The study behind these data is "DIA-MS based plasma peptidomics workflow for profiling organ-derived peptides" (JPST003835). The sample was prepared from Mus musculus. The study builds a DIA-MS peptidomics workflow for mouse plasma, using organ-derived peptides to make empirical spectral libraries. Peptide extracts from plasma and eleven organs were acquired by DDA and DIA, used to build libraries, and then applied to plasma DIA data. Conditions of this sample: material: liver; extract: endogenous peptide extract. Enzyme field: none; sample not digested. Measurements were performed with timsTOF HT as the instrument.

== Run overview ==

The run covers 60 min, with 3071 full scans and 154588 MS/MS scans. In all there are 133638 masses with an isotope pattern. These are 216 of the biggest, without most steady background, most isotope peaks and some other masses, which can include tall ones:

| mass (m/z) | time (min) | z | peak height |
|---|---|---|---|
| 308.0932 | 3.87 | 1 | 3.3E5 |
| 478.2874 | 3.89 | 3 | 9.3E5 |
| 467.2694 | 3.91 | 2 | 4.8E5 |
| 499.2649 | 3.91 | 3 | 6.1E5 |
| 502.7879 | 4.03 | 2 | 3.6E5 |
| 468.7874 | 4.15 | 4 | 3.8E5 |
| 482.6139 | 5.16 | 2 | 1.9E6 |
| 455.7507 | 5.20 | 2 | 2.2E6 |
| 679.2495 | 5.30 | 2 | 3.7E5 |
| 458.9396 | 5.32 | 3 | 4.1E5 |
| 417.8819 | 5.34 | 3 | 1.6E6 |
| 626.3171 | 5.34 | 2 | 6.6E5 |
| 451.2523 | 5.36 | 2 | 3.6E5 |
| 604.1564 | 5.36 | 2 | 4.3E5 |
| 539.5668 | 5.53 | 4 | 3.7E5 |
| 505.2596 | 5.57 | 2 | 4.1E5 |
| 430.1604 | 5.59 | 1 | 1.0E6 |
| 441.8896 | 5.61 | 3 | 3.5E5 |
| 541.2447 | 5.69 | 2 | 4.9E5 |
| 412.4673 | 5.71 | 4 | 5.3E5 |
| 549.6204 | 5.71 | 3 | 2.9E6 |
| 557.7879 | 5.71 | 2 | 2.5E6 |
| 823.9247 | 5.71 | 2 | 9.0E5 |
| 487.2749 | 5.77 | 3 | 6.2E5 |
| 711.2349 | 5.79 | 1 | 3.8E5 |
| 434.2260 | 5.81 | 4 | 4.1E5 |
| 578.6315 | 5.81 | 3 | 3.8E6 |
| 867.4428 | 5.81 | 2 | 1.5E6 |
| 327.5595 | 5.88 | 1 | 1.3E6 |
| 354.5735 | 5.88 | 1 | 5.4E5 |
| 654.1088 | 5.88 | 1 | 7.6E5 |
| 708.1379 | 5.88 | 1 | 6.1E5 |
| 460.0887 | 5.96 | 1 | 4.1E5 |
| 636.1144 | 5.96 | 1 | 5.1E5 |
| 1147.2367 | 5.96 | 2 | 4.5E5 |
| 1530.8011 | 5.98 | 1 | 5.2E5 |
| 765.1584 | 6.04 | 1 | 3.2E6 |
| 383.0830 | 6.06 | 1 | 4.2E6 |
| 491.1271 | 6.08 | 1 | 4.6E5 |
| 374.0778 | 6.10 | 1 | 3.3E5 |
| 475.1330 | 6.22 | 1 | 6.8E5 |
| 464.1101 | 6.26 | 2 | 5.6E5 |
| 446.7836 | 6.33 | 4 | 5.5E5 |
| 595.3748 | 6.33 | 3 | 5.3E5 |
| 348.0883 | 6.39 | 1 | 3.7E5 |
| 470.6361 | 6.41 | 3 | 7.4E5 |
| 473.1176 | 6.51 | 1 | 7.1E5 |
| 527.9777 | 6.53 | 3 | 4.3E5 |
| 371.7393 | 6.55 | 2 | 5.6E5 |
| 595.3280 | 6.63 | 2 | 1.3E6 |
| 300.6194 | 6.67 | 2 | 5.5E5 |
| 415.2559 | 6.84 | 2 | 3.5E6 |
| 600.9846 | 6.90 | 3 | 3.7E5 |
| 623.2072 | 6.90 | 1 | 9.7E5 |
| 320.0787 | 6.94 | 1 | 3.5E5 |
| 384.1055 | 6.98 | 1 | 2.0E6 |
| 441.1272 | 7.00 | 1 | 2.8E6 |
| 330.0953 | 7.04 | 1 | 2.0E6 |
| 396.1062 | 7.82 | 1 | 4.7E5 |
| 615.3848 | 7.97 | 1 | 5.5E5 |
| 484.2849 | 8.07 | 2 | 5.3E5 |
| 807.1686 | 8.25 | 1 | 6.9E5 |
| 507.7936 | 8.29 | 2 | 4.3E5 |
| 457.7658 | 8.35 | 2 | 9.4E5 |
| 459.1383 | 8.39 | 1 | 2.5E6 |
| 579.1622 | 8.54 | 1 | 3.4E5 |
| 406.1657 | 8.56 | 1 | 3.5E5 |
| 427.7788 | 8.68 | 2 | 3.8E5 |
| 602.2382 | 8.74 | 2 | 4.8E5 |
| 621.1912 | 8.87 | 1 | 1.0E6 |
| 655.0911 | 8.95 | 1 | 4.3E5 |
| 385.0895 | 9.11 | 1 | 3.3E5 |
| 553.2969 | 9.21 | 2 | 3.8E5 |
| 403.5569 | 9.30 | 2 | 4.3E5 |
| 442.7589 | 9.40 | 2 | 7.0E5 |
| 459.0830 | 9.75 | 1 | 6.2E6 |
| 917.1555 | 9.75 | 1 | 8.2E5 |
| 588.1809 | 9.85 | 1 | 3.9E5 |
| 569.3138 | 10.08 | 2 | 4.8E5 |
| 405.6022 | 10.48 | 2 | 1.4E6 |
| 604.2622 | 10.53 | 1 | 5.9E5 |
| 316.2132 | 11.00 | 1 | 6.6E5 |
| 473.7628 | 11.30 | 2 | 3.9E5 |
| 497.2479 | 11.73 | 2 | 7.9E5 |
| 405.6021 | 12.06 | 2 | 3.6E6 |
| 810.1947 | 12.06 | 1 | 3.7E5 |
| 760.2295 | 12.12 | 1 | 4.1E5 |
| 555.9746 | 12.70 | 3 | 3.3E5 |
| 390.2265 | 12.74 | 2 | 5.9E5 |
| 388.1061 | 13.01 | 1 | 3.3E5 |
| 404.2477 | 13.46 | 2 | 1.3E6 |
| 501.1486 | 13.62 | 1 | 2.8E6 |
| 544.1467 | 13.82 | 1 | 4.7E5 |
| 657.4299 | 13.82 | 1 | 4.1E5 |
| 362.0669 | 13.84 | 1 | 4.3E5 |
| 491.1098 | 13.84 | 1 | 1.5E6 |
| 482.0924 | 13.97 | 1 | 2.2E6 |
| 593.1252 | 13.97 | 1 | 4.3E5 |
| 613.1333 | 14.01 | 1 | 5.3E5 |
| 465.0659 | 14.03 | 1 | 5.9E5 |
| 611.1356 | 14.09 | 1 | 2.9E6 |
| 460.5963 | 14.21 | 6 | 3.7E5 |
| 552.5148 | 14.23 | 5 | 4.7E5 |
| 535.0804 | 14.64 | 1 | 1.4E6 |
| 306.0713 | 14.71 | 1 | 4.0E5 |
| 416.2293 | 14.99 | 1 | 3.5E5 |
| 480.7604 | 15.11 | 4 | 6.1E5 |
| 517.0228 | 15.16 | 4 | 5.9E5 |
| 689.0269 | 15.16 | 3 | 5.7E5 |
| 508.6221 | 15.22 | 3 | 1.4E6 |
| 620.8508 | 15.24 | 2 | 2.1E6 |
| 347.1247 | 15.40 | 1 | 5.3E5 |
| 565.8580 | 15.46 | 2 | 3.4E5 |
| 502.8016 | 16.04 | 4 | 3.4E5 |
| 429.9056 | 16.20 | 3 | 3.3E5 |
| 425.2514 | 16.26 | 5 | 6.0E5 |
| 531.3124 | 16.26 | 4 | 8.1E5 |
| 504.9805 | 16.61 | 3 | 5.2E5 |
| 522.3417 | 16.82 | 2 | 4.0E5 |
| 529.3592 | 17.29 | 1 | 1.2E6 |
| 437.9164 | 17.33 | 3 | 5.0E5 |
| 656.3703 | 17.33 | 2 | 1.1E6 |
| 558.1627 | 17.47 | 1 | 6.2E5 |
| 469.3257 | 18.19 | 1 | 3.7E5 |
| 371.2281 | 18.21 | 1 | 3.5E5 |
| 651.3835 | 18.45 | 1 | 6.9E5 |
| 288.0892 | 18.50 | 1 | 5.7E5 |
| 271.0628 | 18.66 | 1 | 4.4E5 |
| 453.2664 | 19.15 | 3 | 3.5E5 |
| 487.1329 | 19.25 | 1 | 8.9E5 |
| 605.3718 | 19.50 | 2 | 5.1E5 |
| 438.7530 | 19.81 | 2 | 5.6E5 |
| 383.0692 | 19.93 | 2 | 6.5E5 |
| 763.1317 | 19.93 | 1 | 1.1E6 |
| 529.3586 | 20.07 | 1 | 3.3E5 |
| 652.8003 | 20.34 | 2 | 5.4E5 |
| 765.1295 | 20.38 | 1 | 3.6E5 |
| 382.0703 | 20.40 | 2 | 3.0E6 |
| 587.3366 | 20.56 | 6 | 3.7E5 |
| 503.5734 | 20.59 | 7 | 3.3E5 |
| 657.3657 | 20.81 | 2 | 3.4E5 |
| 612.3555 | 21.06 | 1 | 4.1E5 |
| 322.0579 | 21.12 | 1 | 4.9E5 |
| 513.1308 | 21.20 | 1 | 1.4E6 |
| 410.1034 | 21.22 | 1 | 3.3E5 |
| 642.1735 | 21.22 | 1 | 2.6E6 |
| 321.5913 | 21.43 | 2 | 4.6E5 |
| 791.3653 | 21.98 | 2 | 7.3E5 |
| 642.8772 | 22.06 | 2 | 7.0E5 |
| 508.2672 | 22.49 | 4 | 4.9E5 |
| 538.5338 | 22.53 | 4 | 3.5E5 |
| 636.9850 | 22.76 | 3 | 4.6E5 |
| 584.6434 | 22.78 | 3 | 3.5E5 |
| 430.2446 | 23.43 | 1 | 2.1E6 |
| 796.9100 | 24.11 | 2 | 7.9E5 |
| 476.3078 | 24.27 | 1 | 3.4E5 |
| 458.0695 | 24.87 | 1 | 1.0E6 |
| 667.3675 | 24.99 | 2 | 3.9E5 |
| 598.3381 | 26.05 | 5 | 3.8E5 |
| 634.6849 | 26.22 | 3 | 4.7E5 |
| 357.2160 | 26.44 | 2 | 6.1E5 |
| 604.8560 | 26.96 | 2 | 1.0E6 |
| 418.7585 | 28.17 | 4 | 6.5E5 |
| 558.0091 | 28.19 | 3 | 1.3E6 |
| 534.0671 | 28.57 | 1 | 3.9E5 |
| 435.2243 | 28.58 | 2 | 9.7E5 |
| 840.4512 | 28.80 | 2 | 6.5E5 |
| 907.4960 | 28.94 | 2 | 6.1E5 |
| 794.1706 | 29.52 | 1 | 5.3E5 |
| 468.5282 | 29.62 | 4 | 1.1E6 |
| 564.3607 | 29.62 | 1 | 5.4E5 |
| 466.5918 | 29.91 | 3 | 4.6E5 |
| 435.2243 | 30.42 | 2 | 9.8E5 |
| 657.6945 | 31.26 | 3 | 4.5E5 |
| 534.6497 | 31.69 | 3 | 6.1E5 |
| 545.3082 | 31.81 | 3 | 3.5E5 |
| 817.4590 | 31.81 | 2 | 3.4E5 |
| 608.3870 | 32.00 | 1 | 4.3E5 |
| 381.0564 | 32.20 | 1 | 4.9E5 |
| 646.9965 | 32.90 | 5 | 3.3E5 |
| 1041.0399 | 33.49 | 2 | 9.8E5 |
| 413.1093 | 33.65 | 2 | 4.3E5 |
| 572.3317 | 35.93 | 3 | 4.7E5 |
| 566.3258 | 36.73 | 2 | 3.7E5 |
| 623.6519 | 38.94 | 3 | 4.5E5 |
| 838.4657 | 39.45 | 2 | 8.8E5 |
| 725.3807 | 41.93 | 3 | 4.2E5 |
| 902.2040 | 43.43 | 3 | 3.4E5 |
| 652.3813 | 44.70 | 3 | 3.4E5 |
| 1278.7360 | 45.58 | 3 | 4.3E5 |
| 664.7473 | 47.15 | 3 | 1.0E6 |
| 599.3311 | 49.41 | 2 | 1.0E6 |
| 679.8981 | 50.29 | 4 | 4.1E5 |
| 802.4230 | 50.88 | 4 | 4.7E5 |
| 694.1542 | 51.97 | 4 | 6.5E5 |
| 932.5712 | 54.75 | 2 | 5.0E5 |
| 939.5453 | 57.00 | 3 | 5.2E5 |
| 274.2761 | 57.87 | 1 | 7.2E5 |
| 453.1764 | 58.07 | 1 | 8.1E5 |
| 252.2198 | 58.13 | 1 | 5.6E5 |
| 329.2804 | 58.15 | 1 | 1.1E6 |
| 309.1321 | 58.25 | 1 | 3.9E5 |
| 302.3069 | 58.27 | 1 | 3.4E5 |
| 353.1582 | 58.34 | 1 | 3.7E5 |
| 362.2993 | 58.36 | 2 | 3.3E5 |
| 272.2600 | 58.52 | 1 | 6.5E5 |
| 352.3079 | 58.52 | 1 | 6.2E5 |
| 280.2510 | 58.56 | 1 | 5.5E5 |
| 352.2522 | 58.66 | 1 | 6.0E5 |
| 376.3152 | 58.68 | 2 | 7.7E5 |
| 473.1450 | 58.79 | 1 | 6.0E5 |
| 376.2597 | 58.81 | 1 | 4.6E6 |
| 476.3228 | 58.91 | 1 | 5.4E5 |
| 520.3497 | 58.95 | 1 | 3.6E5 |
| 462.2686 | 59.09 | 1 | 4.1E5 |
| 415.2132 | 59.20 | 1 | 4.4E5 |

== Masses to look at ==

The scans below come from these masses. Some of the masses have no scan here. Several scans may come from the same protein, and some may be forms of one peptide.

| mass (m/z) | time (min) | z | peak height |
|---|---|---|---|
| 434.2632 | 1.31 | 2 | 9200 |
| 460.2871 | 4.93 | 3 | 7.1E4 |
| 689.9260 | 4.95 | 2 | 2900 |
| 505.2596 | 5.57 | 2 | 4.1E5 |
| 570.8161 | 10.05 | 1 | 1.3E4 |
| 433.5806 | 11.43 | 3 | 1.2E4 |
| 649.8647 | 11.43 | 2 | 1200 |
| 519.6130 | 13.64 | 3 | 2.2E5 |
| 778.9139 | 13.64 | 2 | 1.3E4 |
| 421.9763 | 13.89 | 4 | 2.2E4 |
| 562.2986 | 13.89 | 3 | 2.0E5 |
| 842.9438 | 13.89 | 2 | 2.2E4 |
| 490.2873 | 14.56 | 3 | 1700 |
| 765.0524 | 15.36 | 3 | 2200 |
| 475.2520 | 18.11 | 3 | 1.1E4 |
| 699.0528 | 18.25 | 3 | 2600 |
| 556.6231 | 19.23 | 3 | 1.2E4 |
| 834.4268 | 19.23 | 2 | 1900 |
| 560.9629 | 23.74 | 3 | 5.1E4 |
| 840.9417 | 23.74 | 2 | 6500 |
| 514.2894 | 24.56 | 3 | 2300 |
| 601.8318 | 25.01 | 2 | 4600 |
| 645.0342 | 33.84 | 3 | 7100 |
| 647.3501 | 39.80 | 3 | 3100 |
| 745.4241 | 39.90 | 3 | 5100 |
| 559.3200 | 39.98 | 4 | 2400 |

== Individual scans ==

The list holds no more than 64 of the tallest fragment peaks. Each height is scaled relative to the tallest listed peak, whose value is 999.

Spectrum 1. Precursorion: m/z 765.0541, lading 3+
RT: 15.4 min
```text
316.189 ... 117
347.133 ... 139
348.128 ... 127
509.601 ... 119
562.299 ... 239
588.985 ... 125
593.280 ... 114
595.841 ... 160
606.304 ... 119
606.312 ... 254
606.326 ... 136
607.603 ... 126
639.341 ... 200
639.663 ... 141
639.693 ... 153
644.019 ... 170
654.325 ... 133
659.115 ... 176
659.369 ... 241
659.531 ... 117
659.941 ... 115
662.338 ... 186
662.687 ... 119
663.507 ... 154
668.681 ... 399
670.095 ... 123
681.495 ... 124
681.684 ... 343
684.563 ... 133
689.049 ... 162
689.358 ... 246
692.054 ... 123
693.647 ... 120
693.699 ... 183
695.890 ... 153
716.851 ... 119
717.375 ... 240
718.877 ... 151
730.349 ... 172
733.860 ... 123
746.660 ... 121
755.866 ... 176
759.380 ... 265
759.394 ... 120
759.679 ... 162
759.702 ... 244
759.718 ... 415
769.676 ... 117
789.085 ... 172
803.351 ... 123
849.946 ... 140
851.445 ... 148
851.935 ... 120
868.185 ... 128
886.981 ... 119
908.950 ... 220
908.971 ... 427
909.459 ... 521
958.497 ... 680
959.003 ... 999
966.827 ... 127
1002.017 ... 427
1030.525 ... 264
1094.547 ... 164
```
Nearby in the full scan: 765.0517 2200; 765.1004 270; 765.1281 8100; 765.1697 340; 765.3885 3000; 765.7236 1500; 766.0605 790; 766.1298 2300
Peaks accounted for: 959.003: b19(2+)+i | 958.497: b19(2+) | 908.971: b18(2+) | 1002.017: b20(2+) | 759.380: precursor-17(3+) | 1030.525: b21(2+) | 659.369: b13(2+) | 1094.547: b22(2+) | 851.445: b17(2+)
First choice: LYIKRAQTGSAGADPTADVSGQS - very likely

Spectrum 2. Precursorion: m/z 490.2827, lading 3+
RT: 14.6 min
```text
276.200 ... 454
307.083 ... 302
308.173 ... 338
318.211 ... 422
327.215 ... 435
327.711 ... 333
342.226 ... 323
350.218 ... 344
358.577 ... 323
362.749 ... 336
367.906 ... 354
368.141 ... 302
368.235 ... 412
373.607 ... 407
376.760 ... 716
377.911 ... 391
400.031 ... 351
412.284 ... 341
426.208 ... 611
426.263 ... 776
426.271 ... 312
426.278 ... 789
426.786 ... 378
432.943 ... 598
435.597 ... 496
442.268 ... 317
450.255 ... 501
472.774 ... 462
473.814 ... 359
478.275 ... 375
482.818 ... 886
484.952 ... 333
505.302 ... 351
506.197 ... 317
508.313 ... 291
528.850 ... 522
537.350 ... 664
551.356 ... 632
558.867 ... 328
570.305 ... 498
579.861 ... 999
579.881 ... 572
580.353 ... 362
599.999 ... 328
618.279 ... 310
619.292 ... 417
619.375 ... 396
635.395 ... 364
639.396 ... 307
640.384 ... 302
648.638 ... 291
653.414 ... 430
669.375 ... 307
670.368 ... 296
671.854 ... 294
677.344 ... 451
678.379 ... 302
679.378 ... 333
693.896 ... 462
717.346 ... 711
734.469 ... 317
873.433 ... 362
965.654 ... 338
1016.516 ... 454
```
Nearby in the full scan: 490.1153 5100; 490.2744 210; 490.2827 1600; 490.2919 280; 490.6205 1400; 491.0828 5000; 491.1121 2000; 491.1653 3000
Peaks accounted for: 579.861: b11(2+) | 482.818: b9(2+) | 426.278: b8(2+) | 717.346: y6 | 551.356: b10(2+) | 327.215: b3 | 653.414: b6 | 368.235: b7-17(2+) | 635.395: b6-18 | 473.814: b9-18(2+) | 350.218: int. VLH | 308.173: int. LHG | 342.226: int. GRK | 734.469: b7-18 | 426.271: int. KPTV | 618.279: y5 | 669.375: y12-18(2+) | 368.141: y3 | 678.379: y12(2+)
First choice: LGRKPTVVLHGYE - near certain

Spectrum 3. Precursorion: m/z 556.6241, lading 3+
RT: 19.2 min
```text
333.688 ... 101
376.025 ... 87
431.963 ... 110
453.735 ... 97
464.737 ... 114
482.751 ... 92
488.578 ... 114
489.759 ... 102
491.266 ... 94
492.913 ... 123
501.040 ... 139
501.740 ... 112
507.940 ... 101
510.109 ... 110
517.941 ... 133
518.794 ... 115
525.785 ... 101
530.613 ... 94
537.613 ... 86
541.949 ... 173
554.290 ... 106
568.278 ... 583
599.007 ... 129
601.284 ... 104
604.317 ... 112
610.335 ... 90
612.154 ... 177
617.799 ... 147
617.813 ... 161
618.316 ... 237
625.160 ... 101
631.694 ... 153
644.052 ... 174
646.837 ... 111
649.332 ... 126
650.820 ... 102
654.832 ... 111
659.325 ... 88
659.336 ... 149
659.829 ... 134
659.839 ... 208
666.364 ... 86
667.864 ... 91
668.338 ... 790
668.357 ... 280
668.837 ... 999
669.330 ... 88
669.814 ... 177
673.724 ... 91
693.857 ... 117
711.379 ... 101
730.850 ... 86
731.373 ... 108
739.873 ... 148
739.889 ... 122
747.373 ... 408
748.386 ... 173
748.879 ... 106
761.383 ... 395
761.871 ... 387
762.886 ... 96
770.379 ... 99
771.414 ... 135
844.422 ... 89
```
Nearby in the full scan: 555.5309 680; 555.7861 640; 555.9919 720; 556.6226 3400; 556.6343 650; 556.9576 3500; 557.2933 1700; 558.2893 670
Peaks accounted for: 668.837: b11(2+)+i | 668.338: b11(2+) | 568.278: b9(2+) | 761.383: b12(2+) | 618.316: b10(2+)+i | 659.839: b11-18(2+)+i | 617.813: b10(2+) | 659.336: b11-18(2+) | 659.829: b11-17(2+) | 333.688: b5(2+) | 666.364: b5
First choice: [Gln->pyro-Glu]-QRELRPNEEVTWK - very likely

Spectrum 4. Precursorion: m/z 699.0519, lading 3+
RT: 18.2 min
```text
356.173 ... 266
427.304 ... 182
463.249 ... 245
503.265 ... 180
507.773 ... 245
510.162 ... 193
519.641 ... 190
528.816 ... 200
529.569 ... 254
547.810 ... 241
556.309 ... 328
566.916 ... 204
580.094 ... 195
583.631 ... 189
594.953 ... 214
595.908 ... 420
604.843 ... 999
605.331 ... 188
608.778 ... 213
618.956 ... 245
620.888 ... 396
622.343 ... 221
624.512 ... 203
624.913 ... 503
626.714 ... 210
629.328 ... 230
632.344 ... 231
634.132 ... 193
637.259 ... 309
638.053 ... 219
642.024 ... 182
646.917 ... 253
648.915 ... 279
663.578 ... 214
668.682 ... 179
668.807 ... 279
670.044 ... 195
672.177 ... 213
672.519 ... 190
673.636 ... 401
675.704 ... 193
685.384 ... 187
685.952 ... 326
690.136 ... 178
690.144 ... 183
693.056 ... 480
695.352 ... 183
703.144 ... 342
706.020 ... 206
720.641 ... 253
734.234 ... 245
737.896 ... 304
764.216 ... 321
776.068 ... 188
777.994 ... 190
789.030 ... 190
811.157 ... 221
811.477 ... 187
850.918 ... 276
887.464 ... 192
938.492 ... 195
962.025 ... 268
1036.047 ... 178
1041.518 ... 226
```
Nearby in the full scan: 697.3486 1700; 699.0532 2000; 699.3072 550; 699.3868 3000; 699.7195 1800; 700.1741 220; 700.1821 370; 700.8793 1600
Peaks accounted for: 604.843: y13(2+) | 693.056: precursor-18(3+) | 556.309: y12(2+) | 962.025: y20(2+) | 547.810: y12-17(2+) | 938.492: b20-17(2+) | 887.464: b9 | 811.477: y8-18
First choice: ATGGNRTKTPGPGAQSALRALA - toss-up

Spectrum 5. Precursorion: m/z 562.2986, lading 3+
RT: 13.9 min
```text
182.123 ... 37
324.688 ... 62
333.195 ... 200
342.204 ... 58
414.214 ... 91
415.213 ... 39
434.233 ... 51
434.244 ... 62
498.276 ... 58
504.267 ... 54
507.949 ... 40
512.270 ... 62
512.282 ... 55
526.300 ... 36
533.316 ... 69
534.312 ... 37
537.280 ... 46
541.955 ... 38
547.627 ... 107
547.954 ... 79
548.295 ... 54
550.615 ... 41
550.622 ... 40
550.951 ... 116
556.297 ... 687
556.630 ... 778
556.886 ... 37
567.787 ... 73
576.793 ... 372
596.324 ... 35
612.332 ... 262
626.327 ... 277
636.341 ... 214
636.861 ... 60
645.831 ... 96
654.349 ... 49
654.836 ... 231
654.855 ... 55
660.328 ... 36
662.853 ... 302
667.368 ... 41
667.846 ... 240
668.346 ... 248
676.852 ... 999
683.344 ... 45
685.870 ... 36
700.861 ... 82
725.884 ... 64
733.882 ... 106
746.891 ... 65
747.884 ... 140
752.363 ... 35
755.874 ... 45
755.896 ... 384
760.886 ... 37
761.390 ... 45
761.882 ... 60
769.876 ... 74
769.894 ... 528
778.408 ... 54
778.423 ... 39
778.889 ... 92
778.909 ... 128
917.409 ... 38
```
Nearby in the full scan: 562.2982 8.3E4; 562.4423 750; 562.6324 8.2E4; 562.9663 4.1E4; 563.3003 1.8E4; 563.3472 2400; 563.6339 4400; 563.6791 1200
Against scan 3, the neutral mass is about 17.02 Da heavier. Shifted by that mass, divided by the ion's charge: scan 3's b5(2+) to 342.204, b9(2+) to 576.793, b10(2+) to 626.327, b11(2+) to 676.852, b12(2+) to 769.894.
Peaks accounted for: 676.852: b11(2+) | 556.630: precursor-17(3+) | 556.297: precursor-18(3+) | 769.894: b12(2+) | 576.793: b9(2+) | 626.327: b10(2+) | 668.346: b11-17(2+) | 667.846: b11-18(2+) | 636.341: y10(2+) | 333.195: y2 | 778.909: y12(2+) | 414.214: b3 | 700.861: y11(2+) | 567.787: b9-18(2+) | 533.316: y4 | 434.244: y3 | 512.270: b8(2+) | 342.204: b5(2+) | 761.390: b12-17(2+) | 760.886: b12-18(2+)
First choice: QRELRPNEEVTWK - near certain

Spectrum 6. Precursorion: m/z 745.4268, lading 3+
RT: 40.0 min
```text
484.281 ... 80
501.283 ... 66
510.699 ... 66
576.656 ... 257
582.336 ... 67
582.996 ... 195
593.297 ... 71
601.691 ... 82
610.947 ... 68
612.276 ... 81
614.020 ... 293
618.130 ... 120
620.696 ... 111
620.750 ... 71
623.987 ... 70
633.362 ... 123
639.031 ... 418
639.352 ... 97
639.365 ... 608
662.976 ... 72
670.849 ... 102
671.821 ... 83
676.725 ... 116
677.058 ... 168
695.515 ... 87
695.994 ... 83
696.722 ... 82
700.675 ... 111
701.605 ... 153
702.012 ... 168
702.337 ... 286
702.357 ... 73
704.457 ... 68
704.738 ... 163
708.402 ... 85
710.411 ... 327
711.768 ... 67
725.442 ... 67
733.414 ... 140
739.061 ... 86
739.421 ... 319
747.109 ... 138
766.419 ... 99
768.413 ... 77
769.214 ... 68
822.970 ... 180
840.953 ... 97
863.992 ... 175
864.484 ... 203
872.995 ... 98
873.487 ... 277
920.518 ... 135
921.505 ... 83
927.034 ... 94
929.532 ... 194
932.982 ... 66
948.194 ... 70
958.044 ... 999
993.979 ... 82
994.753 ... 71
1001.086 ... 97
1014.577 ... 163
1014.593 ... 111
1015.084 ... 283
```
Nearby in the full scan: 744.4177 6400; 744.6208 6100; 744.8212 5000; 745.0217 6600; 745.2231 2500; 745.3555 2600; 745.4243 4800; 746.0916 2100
Peaks accounted for: 958.044: b18(2+) | 739.421: precursor-18(3+) | 1015.084: b19(2+)+i | 864.484: b16-17(2+) | 929.532: b17(2+) | 863.992: b16-18(2+) | 1014.577: b19(2+) | 920.518: b17-18(2+) | 872.995: b16(2+) | 708.402: b13(2+)
First choice: VHSKPAREQLGVLDITIGLTS - very likely

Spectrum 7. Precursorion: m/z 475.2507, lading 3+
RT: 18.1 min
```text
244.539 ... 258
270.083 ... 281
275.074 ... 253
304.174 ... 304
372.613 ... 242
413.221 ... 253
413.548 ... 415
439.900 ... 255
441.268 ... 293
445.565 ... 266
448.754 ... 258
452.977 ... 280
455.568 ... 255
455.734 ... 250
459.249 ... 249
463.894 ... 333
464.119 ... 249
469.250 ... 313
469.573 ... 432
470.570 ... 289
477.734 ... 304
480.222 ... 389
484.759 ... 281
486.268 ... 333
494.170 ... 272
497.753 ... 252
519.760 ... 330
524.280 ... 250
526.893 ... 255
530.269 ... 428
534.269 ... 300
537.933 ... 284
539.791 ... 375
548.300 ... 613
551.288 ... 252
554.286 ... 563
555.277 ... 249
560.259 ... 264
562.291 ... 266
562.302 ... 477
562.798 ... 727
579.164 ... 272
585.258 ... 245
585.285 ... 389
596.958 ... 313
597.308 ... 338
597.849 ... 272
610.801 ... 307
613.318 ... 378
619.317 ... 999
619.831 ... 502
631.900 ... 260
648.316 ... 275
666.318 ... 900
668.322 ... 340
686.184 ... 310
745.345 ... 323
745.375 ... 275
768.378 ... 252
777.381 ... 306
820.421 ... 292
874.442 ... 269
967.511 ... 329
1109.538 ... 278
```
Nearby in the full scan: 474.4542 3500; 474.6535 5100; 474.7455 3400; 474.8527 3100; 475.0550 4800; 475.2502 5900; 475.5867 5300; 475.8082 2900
Peaks accounted for: 619.317: b10(2+) | 666.318: y6 | 562.302: b9(2+) | 469.573: precursor-17(3+) | 469.250: precursor-18(3+) | 610.801: b10-17(2+) | 534.269: y5-17 | 484.759: b8-18(2+) | 648.316: y11(2+) | 551.288: y5 | 459.249: b4
First choice: KSDKWIDIHNPA - near certain

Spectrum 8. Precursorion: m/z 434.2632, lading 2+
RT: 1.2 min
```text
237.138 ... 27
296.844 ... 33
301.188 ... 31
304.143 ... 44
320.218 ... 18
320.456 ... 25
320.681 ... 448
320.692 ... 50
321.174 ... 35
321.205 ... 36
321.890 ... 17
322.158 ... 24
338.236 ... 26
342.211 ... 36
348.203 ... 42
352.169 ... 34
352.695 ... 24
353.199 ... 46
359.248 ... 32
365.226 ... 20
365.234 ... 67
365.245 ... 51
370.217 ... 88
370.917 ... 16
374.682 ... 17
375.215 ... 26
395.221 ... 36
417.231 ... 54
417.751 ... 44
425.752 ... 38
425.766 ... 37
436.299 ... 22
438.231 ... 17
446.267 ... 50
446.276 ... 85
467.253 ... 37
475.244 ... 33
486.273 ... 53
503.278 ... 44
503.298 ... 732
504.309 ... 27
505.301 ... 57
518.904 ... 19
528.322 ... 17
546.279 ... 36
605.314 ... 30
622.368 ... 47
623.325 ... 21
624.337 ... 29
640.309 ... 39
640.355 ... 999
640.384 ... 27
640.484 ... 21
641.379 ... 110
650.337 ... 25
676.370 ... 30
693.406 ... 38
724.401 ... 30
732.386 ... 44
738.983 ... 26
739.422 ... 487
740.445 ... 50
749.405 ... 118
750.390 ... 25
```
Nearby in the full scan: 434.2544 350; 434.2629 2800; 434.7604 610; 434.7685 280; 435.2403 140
Peaks accounted for: 640.355: y6 | 503.298: y5 | 739.422: y7 | 320.681: y6(2+) | 370.217: y7(2+) | 446.276: y4 | 486.273: y5-17 | 622.368: b6 | 348.203: b3-17 | 425.752: precursor-17(2+) | 693.406: b7 | 342.211: y3-17 | 676.370: b7-17 | 623.325: y6-17 | 365.226: b3
First choice: KVHGSLAR - near certain

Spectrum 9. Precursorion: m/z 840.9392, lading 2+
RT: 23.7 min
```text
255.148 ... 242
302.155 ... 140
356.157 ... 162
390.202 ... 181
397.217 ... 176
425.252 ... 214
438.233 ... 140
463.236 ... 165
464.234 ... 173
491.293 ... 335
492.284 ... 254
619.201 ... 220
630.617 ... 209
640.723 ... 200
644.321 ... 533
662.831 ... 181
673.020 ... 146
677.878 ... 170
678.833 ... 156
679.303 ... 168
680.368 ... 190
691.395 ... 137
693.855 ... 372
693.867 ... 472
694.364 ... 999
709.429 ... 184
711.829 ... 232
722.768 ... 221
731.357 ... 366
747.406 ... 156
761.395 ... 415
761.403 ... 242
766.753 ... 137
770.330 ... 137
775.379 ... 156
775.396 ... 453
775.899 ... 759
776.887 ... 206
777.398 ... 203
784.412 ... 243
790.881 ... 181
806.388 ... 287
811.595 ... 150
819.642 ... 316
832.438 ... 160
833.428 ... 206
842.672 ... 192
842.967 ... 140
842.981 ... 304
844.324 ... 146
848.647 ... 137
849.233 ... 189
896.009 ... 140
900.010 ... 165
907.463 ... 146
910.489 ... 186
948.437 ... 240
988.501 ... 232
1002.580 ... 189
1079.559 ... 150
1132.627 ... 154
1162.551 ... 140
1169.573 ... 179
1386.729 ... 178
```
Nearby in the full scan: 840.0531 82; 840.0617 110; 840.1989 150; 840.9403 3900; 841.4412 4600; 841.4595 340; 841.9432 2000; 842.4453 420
Peaks accounted for: 775.899: b15(2+)+i | 644.321: b13(2+) | 775.396: b15(2+) | 693.855: b14(2+) | 491.293: y4 | 776.887: y15(2+) | 1002.580: y10 | 1386.729: b14 | 679.303: b6 | 463.236: b4 | 832.438: precursor-17(2+) | 747.406: y8
First choice: KGNYSERVGAGAPVYL - near certain

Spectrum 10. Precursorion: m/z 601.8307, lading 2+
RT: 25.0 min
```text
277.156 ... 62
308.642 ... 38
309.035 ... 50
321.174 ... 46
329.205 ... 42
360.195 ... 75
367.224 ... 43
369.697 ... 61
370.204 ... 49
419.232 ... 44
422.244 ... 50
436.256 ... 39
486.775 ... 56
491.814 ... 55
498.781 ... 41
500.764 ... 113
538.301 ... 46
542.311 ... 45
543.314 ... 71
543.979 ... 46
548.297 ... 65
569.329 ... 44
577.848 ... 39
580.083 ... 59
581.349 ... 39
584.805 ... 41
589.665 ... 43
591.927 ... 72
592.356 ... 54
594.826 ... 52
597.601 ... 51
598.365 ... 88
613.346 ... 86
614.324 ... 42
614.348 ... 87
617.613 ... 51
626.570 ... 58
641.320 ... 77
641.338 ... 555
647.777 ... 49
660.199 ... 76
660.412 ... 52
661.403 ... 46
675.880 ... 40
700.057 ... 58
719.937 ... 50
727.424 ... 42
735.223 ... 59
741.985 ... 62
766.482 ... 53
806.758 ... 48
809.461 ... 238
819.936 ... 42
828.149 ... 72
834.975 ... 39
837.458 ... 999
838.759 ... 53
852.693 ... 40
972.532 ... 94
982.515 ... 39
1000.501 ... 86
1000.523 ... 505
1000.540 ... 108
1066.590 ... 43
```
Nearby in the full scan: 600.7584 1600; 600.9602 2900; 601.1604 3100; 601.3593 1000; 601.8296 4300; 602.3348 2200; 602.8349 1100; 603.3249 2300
Peaks accounted for: 837.458: b9 | 641.338: b7 | 1000.523: b10 | 809.461: a9 | 500.764: b10(2+) | 972.532: a10 | 613.346: a7 | 548.297: b11-18(2+) | 277.156: int. YL | 369.697: b8(2+) | 321.174: b7(2+) | 419.232: b9(2+) | 982.515: b10-18
First choice: ERVGAGAPVYLA - likely

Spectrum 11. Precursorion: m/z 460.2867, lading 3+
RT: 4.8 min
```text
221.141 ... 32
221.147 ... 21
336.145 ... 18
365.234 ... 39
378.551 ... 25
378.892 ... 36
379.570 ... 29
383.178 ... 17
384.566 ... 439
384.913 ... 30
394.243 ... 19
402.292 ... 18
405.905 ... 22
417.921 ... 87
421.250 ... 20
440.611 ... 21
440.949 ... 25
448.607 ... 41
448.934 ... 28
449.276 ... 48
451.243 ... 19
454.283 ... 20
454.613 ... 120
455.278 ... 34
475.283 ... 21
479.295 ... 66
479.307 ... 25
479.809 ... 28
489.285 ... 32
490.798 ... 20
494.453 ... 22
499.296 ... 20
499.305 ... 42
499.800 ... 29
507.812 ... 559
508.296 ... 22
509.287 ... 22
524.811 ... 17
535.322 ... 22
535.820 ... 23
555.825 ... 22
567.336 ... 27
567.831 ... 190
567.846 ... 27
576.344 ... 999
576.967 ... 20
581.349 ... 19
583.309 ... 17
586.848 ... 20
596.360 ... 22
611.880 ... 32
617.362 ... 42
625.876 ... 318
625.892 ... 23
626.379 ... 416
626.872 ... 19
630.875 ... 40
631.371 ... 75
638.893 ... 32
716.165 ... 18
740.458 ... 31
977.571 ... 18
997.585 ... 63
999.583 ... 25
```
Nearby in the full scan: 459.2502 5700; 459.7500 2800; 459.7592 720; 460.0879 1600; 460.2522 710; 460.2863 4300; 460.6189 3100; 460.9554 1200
Against scan 8, this peptide measures about 511.33 Da heavier. Shared peaks include that scan's b3. Shifted by that mass, divided by the ion's charge: scan 8's y6(2+) to 576.344 (y11(2+) here), y7(2+) to 625.876 (y12(2+) here).
Peaks accounted for: 576.344: y11(2+) | 507.812: y10(2+) | 384.566: y11(3+) | 626.379: y12(2+)+i | 625.876: y12(2+) | 567.831: y11-17(2+) | 454.613: precursor-17(3+) | 479.295: y9(2+) | 997.585: y10-17 | 617.362: y12-17(2+) | 365.234: b3 | 489.285: b10(2+) | 740.458: y7-17 | 567.336: y11-18(2+) | 509.287: b5 | 454.283: precursor-18(3+) | 499.296: y10-17(2+) | 977.571: b10
First choice: KVHGSLARAGKVR - near certain

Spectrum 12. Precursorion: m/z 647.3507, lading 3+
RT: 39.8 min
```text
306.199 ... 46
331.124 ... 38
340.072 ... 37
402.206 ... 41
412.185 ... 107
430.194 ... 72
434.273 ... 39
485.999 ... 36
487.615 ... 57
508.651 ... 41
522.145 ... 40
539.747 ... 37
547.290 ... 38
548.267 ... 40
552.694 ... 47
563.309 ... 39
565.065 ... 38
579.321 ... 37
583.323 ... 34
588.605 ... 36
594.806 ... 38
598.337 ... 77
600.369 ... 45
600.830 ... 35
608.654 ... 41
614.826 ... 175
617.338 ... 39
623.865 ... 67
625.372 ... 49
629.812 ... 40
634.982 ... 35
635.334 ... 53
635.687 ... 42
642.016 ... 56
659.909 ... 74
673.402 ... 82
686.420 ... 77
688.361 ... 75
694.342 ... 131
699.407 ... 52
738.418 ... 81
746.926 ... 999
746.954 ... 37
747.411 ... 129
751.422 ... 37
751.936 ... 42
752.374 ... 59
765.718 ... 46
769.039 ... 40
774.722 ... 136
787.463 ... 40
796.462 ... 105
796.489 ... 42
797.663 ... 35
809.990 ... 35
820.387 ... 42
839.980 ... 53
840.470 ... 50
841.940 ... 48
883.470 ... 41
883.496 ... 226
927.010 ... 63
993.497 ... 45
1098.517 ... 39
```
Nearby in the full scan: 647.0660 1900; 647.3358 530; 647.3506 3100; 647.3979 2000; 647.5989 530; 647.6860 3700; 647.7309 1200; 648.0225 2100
Peaks accounted for: 746.926: y13(2+) | 883.496: y16(2+) | 694.342: y6 | 796.462: y14(2+) | 738.418: y13-17(2+) | 598.337: y10(2+) | 430.194: b5-18 | 623.865: b12(2+) | 927.010: y17(2+) | 839.980: y15(2+) | 787.463: y14-18(2+) | 331.124: b4-18 | 579.321: y5
First choice: SSSSVPTVKLFIDGKFVE - very likely

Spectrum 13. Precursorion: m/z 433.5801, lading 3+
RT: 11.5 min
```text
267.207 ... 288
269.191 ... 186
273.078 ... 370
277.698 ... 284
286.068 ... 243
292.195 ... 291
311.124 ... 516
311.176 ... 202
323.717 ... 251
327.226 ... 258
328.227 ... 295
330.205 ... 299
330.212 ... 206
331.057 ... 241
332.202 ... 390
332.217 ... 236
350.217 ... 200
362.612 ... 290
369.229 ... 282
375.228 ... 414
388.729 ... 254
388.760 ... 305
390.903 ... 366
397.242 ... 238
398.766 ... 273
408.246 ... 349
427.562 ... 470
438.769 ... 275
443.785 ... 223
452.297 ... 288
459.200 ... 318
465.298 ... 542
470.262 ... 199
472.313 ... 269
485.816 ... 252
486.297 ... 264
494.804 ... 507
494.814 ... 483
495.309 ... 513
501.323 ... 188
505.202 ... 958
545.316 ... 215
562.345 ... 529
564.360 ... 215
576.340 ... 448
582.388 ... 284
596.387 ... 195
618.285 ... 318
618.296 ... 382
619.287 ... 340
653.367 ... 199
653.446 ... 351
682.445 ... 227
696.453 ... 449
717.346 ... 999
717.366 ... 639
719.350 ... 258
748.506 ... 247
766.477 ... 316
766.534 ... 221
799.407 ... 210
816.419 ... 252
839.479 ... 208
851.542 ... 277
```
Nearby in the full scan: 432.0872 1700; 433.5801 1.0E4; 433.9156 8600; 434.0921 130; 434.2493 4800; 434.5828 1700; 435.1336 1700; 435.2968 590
Peaks accounted for: 505.202: y4 | 717.366: y6 | 465.298: b4-18 | 311.124: y2 | 495.309: b9(2+)+i | 494.804: b9(2+) | 576.340: b10(2+) | 618.285: y5 | 388.760: b7-18(2+) | 486.297: b9-17(2+) | 816.419: y7 | 397.242: int. PTVV | 332.217: b6-18(2+) | 564.360: b5-18 | 350.217: int. VLH
First choice: RKPTVVLHGYE - near certain

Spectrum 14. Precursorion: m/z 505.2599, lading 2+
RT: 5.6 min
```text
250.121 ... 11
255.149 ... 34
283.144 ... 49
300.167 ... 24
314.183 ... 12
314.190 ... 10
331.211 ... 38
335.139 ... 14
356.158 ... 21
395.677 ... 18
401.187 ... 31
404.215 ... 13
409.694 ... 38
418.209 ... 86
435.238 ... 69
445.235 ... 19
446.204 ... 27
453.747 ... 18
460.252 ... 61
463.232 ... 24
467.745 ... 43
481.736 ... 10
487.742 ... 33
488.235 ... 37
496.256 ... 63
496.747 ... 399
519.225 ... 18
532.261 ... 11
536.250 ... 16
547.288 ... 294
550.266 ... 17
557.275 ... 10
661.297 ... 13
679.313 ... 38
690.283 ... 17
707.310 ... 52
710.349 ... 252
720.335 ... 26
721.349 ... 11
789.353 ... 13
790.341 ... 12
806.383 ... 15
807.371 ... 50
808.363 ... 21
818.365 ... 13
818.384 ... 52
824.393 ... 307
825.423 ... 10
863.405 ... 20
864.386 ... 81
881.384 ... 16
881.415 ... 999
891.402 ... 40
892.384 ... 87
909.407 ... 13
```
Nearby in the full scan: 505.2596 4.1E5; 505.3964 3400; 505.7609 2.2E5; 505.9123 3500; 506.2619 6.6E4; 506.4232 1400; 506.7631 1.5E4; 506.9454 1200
Peaks accounted for: 881.415: y8 | 496.747: precursor-17(2+) | 824.393: y7 | 547.288: y5 | 710.349: y6 | 418.209: b7(2+) | 864.386: y8-17 | 435.238: a4 | 496.256: precursor-18(2+) | 460.252: y4 | 818.384: b7-17 | 807.371: y7-17 | 283.144: b3-17 | 467.745: b8(2+) | 409.694: b7-17(2+) | 679.313: b6 | 331.211: y3 | 446.204: b4-17 | 300.167: b3 | 463.232: b4 | 863.405: y8-18 | 550.266: b5 | 536.250: int. YSER | 806.383: y7-18 | 335.139: int. GNY | 661.297: b6-18 | 314.183: y3-17 | 532.261: b5-18
First choice: KGNYSERVG - near certain

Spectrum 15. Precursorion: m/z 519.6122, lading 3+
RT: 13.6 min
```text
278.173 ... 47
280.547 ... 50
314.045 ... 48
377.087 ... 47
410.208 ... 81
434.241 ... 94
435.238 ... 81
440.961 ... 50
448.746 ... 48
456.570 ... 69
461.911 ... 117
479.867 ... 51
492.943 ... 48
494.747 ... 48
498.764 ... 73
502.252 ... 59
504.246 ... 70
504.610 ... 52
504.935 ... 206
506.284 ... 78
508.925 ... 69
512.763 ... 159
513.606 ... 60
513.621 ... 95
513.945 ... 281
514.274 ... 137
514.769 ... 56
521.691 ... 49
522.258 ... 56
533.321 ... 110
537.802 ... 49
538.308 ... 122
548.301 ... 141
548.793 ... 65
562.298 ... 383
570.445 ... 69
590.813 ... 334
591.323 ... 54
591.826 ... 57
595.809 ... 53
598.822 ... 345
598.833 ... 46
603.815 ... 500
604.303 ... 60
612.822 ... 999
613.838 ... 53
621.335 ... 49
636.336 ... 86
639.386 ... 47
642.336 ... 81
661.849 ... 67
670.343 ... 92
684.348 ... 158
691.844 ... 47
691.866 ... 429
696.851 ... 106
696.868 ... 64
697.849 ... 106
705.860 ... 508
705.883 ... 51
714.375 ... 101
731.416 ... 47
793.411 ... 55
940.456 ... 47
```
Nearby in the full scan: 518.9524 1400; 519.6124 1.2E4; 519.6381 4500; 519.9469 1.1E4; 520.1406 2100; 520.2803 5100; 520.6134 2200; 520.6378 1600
Relative to scan 5, the neutral mass is about 128.06 Da lighter. Recurring here: that scan's y3 and y10(2+). Shifted by that mass, divided by the ion's charge: scan 5's b5(2+) to 278.173 (b4(2+) here), b9(2+) to 512.763 (b8(2+) here), b10(2+) to 562.298 (b9(2+) here), b11(2+) to 612.822 (b10(2+) here), b12(2+) to 705.860 (b11(2+) here).
Peaks accounted for: 612.822: b10(2+) | 705.860: b11(2+) | 603.815: b10-18(2+) | 562.298: b9(2+) | 512.763: b8(2+) | 538.308: b4-17 | 696.851: b11-18(2+) | 434.241: y3 | 636.336: y10(2+) | 504.246: b8-17(2+) | 513.606: precursor-18(3+) | 604.303: b10-17(2+) | 278.173: b4(2+)
First choice: RELRPNEEVTWK - near certain

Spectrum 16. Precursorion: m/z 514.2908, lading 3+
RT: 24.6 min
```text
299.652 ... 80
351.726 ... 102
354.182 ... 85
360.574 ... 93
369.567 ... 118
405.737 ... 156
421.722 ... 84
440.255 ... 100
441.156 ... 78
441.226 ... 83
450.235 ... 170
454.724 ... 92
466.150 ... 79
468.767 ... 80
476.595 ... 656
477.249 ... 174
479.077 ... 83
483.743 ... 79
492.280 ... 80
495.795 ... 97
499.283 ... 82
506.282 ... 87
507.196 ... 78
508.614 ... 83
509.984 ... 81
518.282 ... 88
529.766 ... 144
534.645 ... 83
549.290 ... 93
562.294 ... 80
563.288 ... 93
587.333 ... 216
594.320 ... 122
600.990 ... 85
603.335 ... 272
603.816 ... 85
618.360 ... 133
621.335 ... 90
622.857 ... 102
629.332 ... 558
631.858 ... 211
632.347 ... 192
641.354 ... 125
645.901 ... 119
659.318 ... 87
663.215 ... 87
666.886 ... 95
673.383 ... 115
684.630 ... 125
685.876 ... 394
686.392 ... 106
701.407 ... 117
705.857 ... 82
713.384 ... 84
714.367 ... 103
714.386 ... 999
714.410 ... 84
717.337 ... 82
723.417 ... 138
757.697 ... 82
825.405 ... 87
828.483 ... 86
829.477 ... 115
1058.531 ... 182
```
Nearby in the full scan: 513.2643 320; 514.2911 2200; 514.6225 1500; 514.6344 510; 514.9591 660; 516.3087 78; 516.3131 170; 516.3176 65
Peaks accounted for: 714.386: y13(2+) | 476.595: y13(3+) | 629.332: y11(2+) | 685.876: y12(2+) | 587.333: y5 | 1058.531: y9 | 529.766: y9(2+) | 828.483: y7 | 713.384: b7 | 508.614: precursor-17(3+) | 441.226: y4-18 | 468.767: b9-18(2+)
First choice: IGLAKDDQLKVHGF - very likely

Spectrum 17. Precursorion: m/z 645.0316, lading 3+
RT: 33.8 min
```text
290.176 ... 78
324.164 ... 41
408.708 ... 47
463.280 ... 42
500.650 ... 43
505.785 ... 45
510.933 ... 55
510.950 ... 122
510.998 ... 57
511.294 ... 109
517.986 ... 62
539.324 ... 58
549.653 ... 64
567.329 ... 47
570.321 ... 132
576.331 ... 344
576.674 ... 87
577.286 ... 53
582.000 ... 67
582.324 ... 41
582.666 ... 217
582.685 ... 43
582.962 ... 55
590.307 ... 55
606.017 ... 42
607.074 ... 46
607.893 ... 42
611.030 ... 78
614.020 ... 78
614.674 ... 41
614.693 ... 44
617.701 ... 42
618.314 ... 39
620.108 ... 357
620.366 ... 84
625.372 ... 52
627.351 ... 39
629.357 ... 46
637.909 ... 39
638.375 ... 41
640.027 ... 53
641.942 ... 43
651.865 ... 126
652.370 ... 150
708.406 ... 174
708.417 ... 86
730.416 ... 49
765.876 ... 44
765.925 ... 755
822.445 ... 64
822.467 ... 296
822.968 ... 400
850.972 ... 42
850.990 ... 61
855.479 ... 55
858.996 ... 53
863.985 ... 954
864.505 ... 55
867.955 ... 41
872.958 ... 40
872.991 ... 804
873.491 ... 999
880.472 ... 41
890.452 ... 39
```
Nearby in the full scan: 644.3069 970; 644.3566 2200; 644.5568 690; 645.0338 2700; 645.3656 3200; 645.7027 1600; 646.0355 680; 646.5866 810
Peaks accounted for: 873.491: b16(2+)+i | 863.985: b16-18(2+) | 872.991: b16(2+) | 765.925: b14(2+) | 822.968: b15(2+)+i | 822.467: b15(2+) | 708.406: b13(2+) | 652.370: b12(2+)+i | 651.865: b12(2+) | 290.176: y3 | 324.164: b3
First choice: VHSKPAREQLGVLDITIG - very likely

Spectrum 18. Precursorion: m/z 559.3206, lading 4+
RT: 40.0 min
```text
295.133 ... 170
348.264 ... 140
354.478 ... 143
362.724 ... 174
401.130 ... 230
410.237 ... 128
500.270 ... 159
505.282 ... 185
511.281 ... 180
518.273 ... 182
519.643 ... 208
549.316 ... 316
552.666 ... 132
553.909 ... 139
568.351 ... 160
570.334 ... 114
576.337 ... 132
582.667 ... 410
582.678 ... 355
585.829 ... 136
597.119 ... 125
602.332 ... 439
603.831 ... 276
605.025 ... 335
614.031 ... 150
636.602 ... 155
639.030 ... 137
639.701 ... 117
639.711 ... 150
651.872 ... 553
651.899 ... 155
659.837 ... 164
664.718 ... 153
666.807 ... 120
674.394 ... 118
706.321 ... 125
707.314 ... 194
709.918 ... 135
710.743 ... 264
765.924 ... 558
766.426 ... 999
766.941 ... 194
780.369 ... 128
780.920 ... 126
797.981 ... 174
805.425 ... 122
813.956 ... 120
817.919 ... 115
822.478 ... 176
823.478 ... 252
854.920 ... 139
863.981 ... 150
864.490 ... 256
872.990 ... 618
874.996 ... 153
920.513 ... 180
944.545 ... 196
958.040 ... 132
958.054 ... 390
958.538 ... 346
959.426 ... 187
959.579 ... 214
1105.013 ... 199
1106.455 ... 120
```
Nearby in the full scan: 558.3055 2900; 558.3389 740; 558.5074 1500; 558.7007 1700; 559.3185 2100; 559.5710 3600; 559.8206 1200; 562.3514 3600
Compared with scan 17, this peptide measures about 301.18 Da heavier. Recurring here: scan 17's b12(2+), b14(2+), b15(2+) and b16(2+).
Peaks accounted for: 766.426: b14(2+)+i | 872.990: b16(2+) | 765.924: b14(2+) | 651.872: b12(2+) | 602.332: b11(2+) | 549.316: b5 | 864.490: b16-17(2+) | 920.513: b17-18(2+) | 822.478: b15(2+) | 863.981: b16-18(2+) | 639.030: b18(3+) | 958.040: b18(2+) | 813.956: b15-17(2+)
First choice: VHSKPAREQLGVLDITIGLTS - very likely

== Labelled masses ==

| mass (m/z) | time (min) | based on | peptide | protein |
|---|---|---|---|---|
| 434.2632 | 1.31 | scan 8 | KVHGSLAR | Fau |
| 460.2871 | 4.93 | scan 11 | KVHGSLARAGKVR | Fau |
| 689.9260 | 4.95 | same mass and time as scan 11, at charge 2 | KVHGSLARAGKVR | Fau |
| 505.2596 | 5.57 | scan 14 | KGNYSERVG | H2ac4 (or a close relative) |
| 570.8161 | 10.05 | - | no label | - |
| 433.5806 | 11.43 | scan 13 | RKPTVVLHGYE | Cyp2c37 (or a close relative) |
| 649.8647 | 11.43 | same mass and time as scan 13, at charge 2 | RKPTVVLHGYE | Cyp2c37 (or a close relative) |
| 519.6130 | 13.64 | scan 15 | RELRPNEEVTWK | Ndufb1 |
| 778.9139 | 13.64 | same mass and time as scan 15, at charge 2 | RELRPNEEVTWK | Ndufb1 |
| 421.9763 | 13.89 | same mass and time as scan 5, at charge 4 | QRELRPNEEVTWK | Ndufb1 |
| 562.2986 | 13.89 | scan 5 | QRELRPNEEVTWK | Ndufb1 |
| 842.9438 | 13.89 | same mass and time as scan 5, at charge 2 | QRELRPNEEVTWK | Ndufb1 |
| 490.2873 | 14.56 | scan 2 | LGRKPTVVLHGYE | Cyp2c37 (or a close relative) |
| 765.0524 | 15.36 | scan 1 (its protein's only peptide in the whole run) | LYIKRAQTGSAGADPTADVSGQS | Clasp2 (rests on one peptide) |
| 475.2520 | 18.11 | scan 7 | KSDKWIDIHNPA | Aldh6a1 |
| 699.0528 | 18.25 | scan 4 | ATGGNRTKTPGPGAQSALRALA (uncertain) | Rps14, if the peptide is right |
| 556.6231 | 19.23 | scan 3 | [Gln->pyro-Glu]-QRELRPNEEVTWK | Ndufb1 |
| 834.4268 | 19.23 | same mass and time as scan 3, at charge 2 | [Gln->pyro-Glu]-QRELRPNEEVTWK | Ndufb1 |
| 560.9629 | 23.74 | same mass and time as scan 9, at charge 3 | KGNYSERVGAGAPVYL | H2ac4 (or a close relative) |
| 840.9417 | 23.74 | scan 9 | KGNYSERVGAGAPVYL | H2ac4 (or a close relative) |
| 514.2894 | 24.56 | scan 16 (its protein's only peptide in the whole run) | IGLAKDDQLKVHGF | Eif1 (rests on one peptide) |
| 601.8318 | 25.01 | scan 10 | ERVGAGAPVYLA (uncertain) | H2ac4 (or a close relative), if the peptide is right |
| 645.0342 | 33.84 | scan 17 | VHSKPAREQLGVLDITIG | Cox8a |
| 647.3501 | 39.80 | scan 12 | SSSSVPTVKLFIDGKFVE | Aldh6a1 |
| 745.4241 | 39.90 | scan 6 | VHSKPAREQLGVLDITIGLTS | Cox8a |
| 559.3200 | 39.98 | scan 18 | VHSKPAREQLGVLDITIGLTS | Cox8a |

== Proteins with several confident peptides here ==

- Scans 2 and 13: 2 peptides of Cytochrome P450 2C37 (Cyp2c37, P56654). These scans cover residues 69-81 of its 490 residues. Each could also come from a close relative.
- Scans 3, 5 and 15: 2 peptides of NADH dehydrogenase [ubiquinone] 1 beta subcomplex subunit 1 (Ndufb1, P0DN34). These scans cover residues 45-57 of its 57 residues.
- Scans 6, 17 and 18: 2 peptides of Cytochrome c oxidase subunit 8A, mitochondrial (Cox8a, Q64445). These scans cover residues 26-46 of its 69 residues.
- Scans 7 and 12: 2 peptides of Methylmalonate-semialdehyde/malonate-semialdehyde dehydrogenase [acylating], mitochondrial (Aldh6a1, Q9EQ20). These scans cover residues 33-50 and 52-63 of its 535 residues.
- Scans 8 and 11: 2 peptides of Ubiquitin-like FUBI-ribosomal protein eS30 fusion protein (Fau, P62862). These scans cover residues 75-87 of its 133 residues.
- Scans 9 and 14: 2 peptides of Histone H2A type 1-B (H2ac4, C0HKE1). These scans cover residues 37-52 of its 130 residues. Each could also come from a close relative. Scan 10 may belong here too.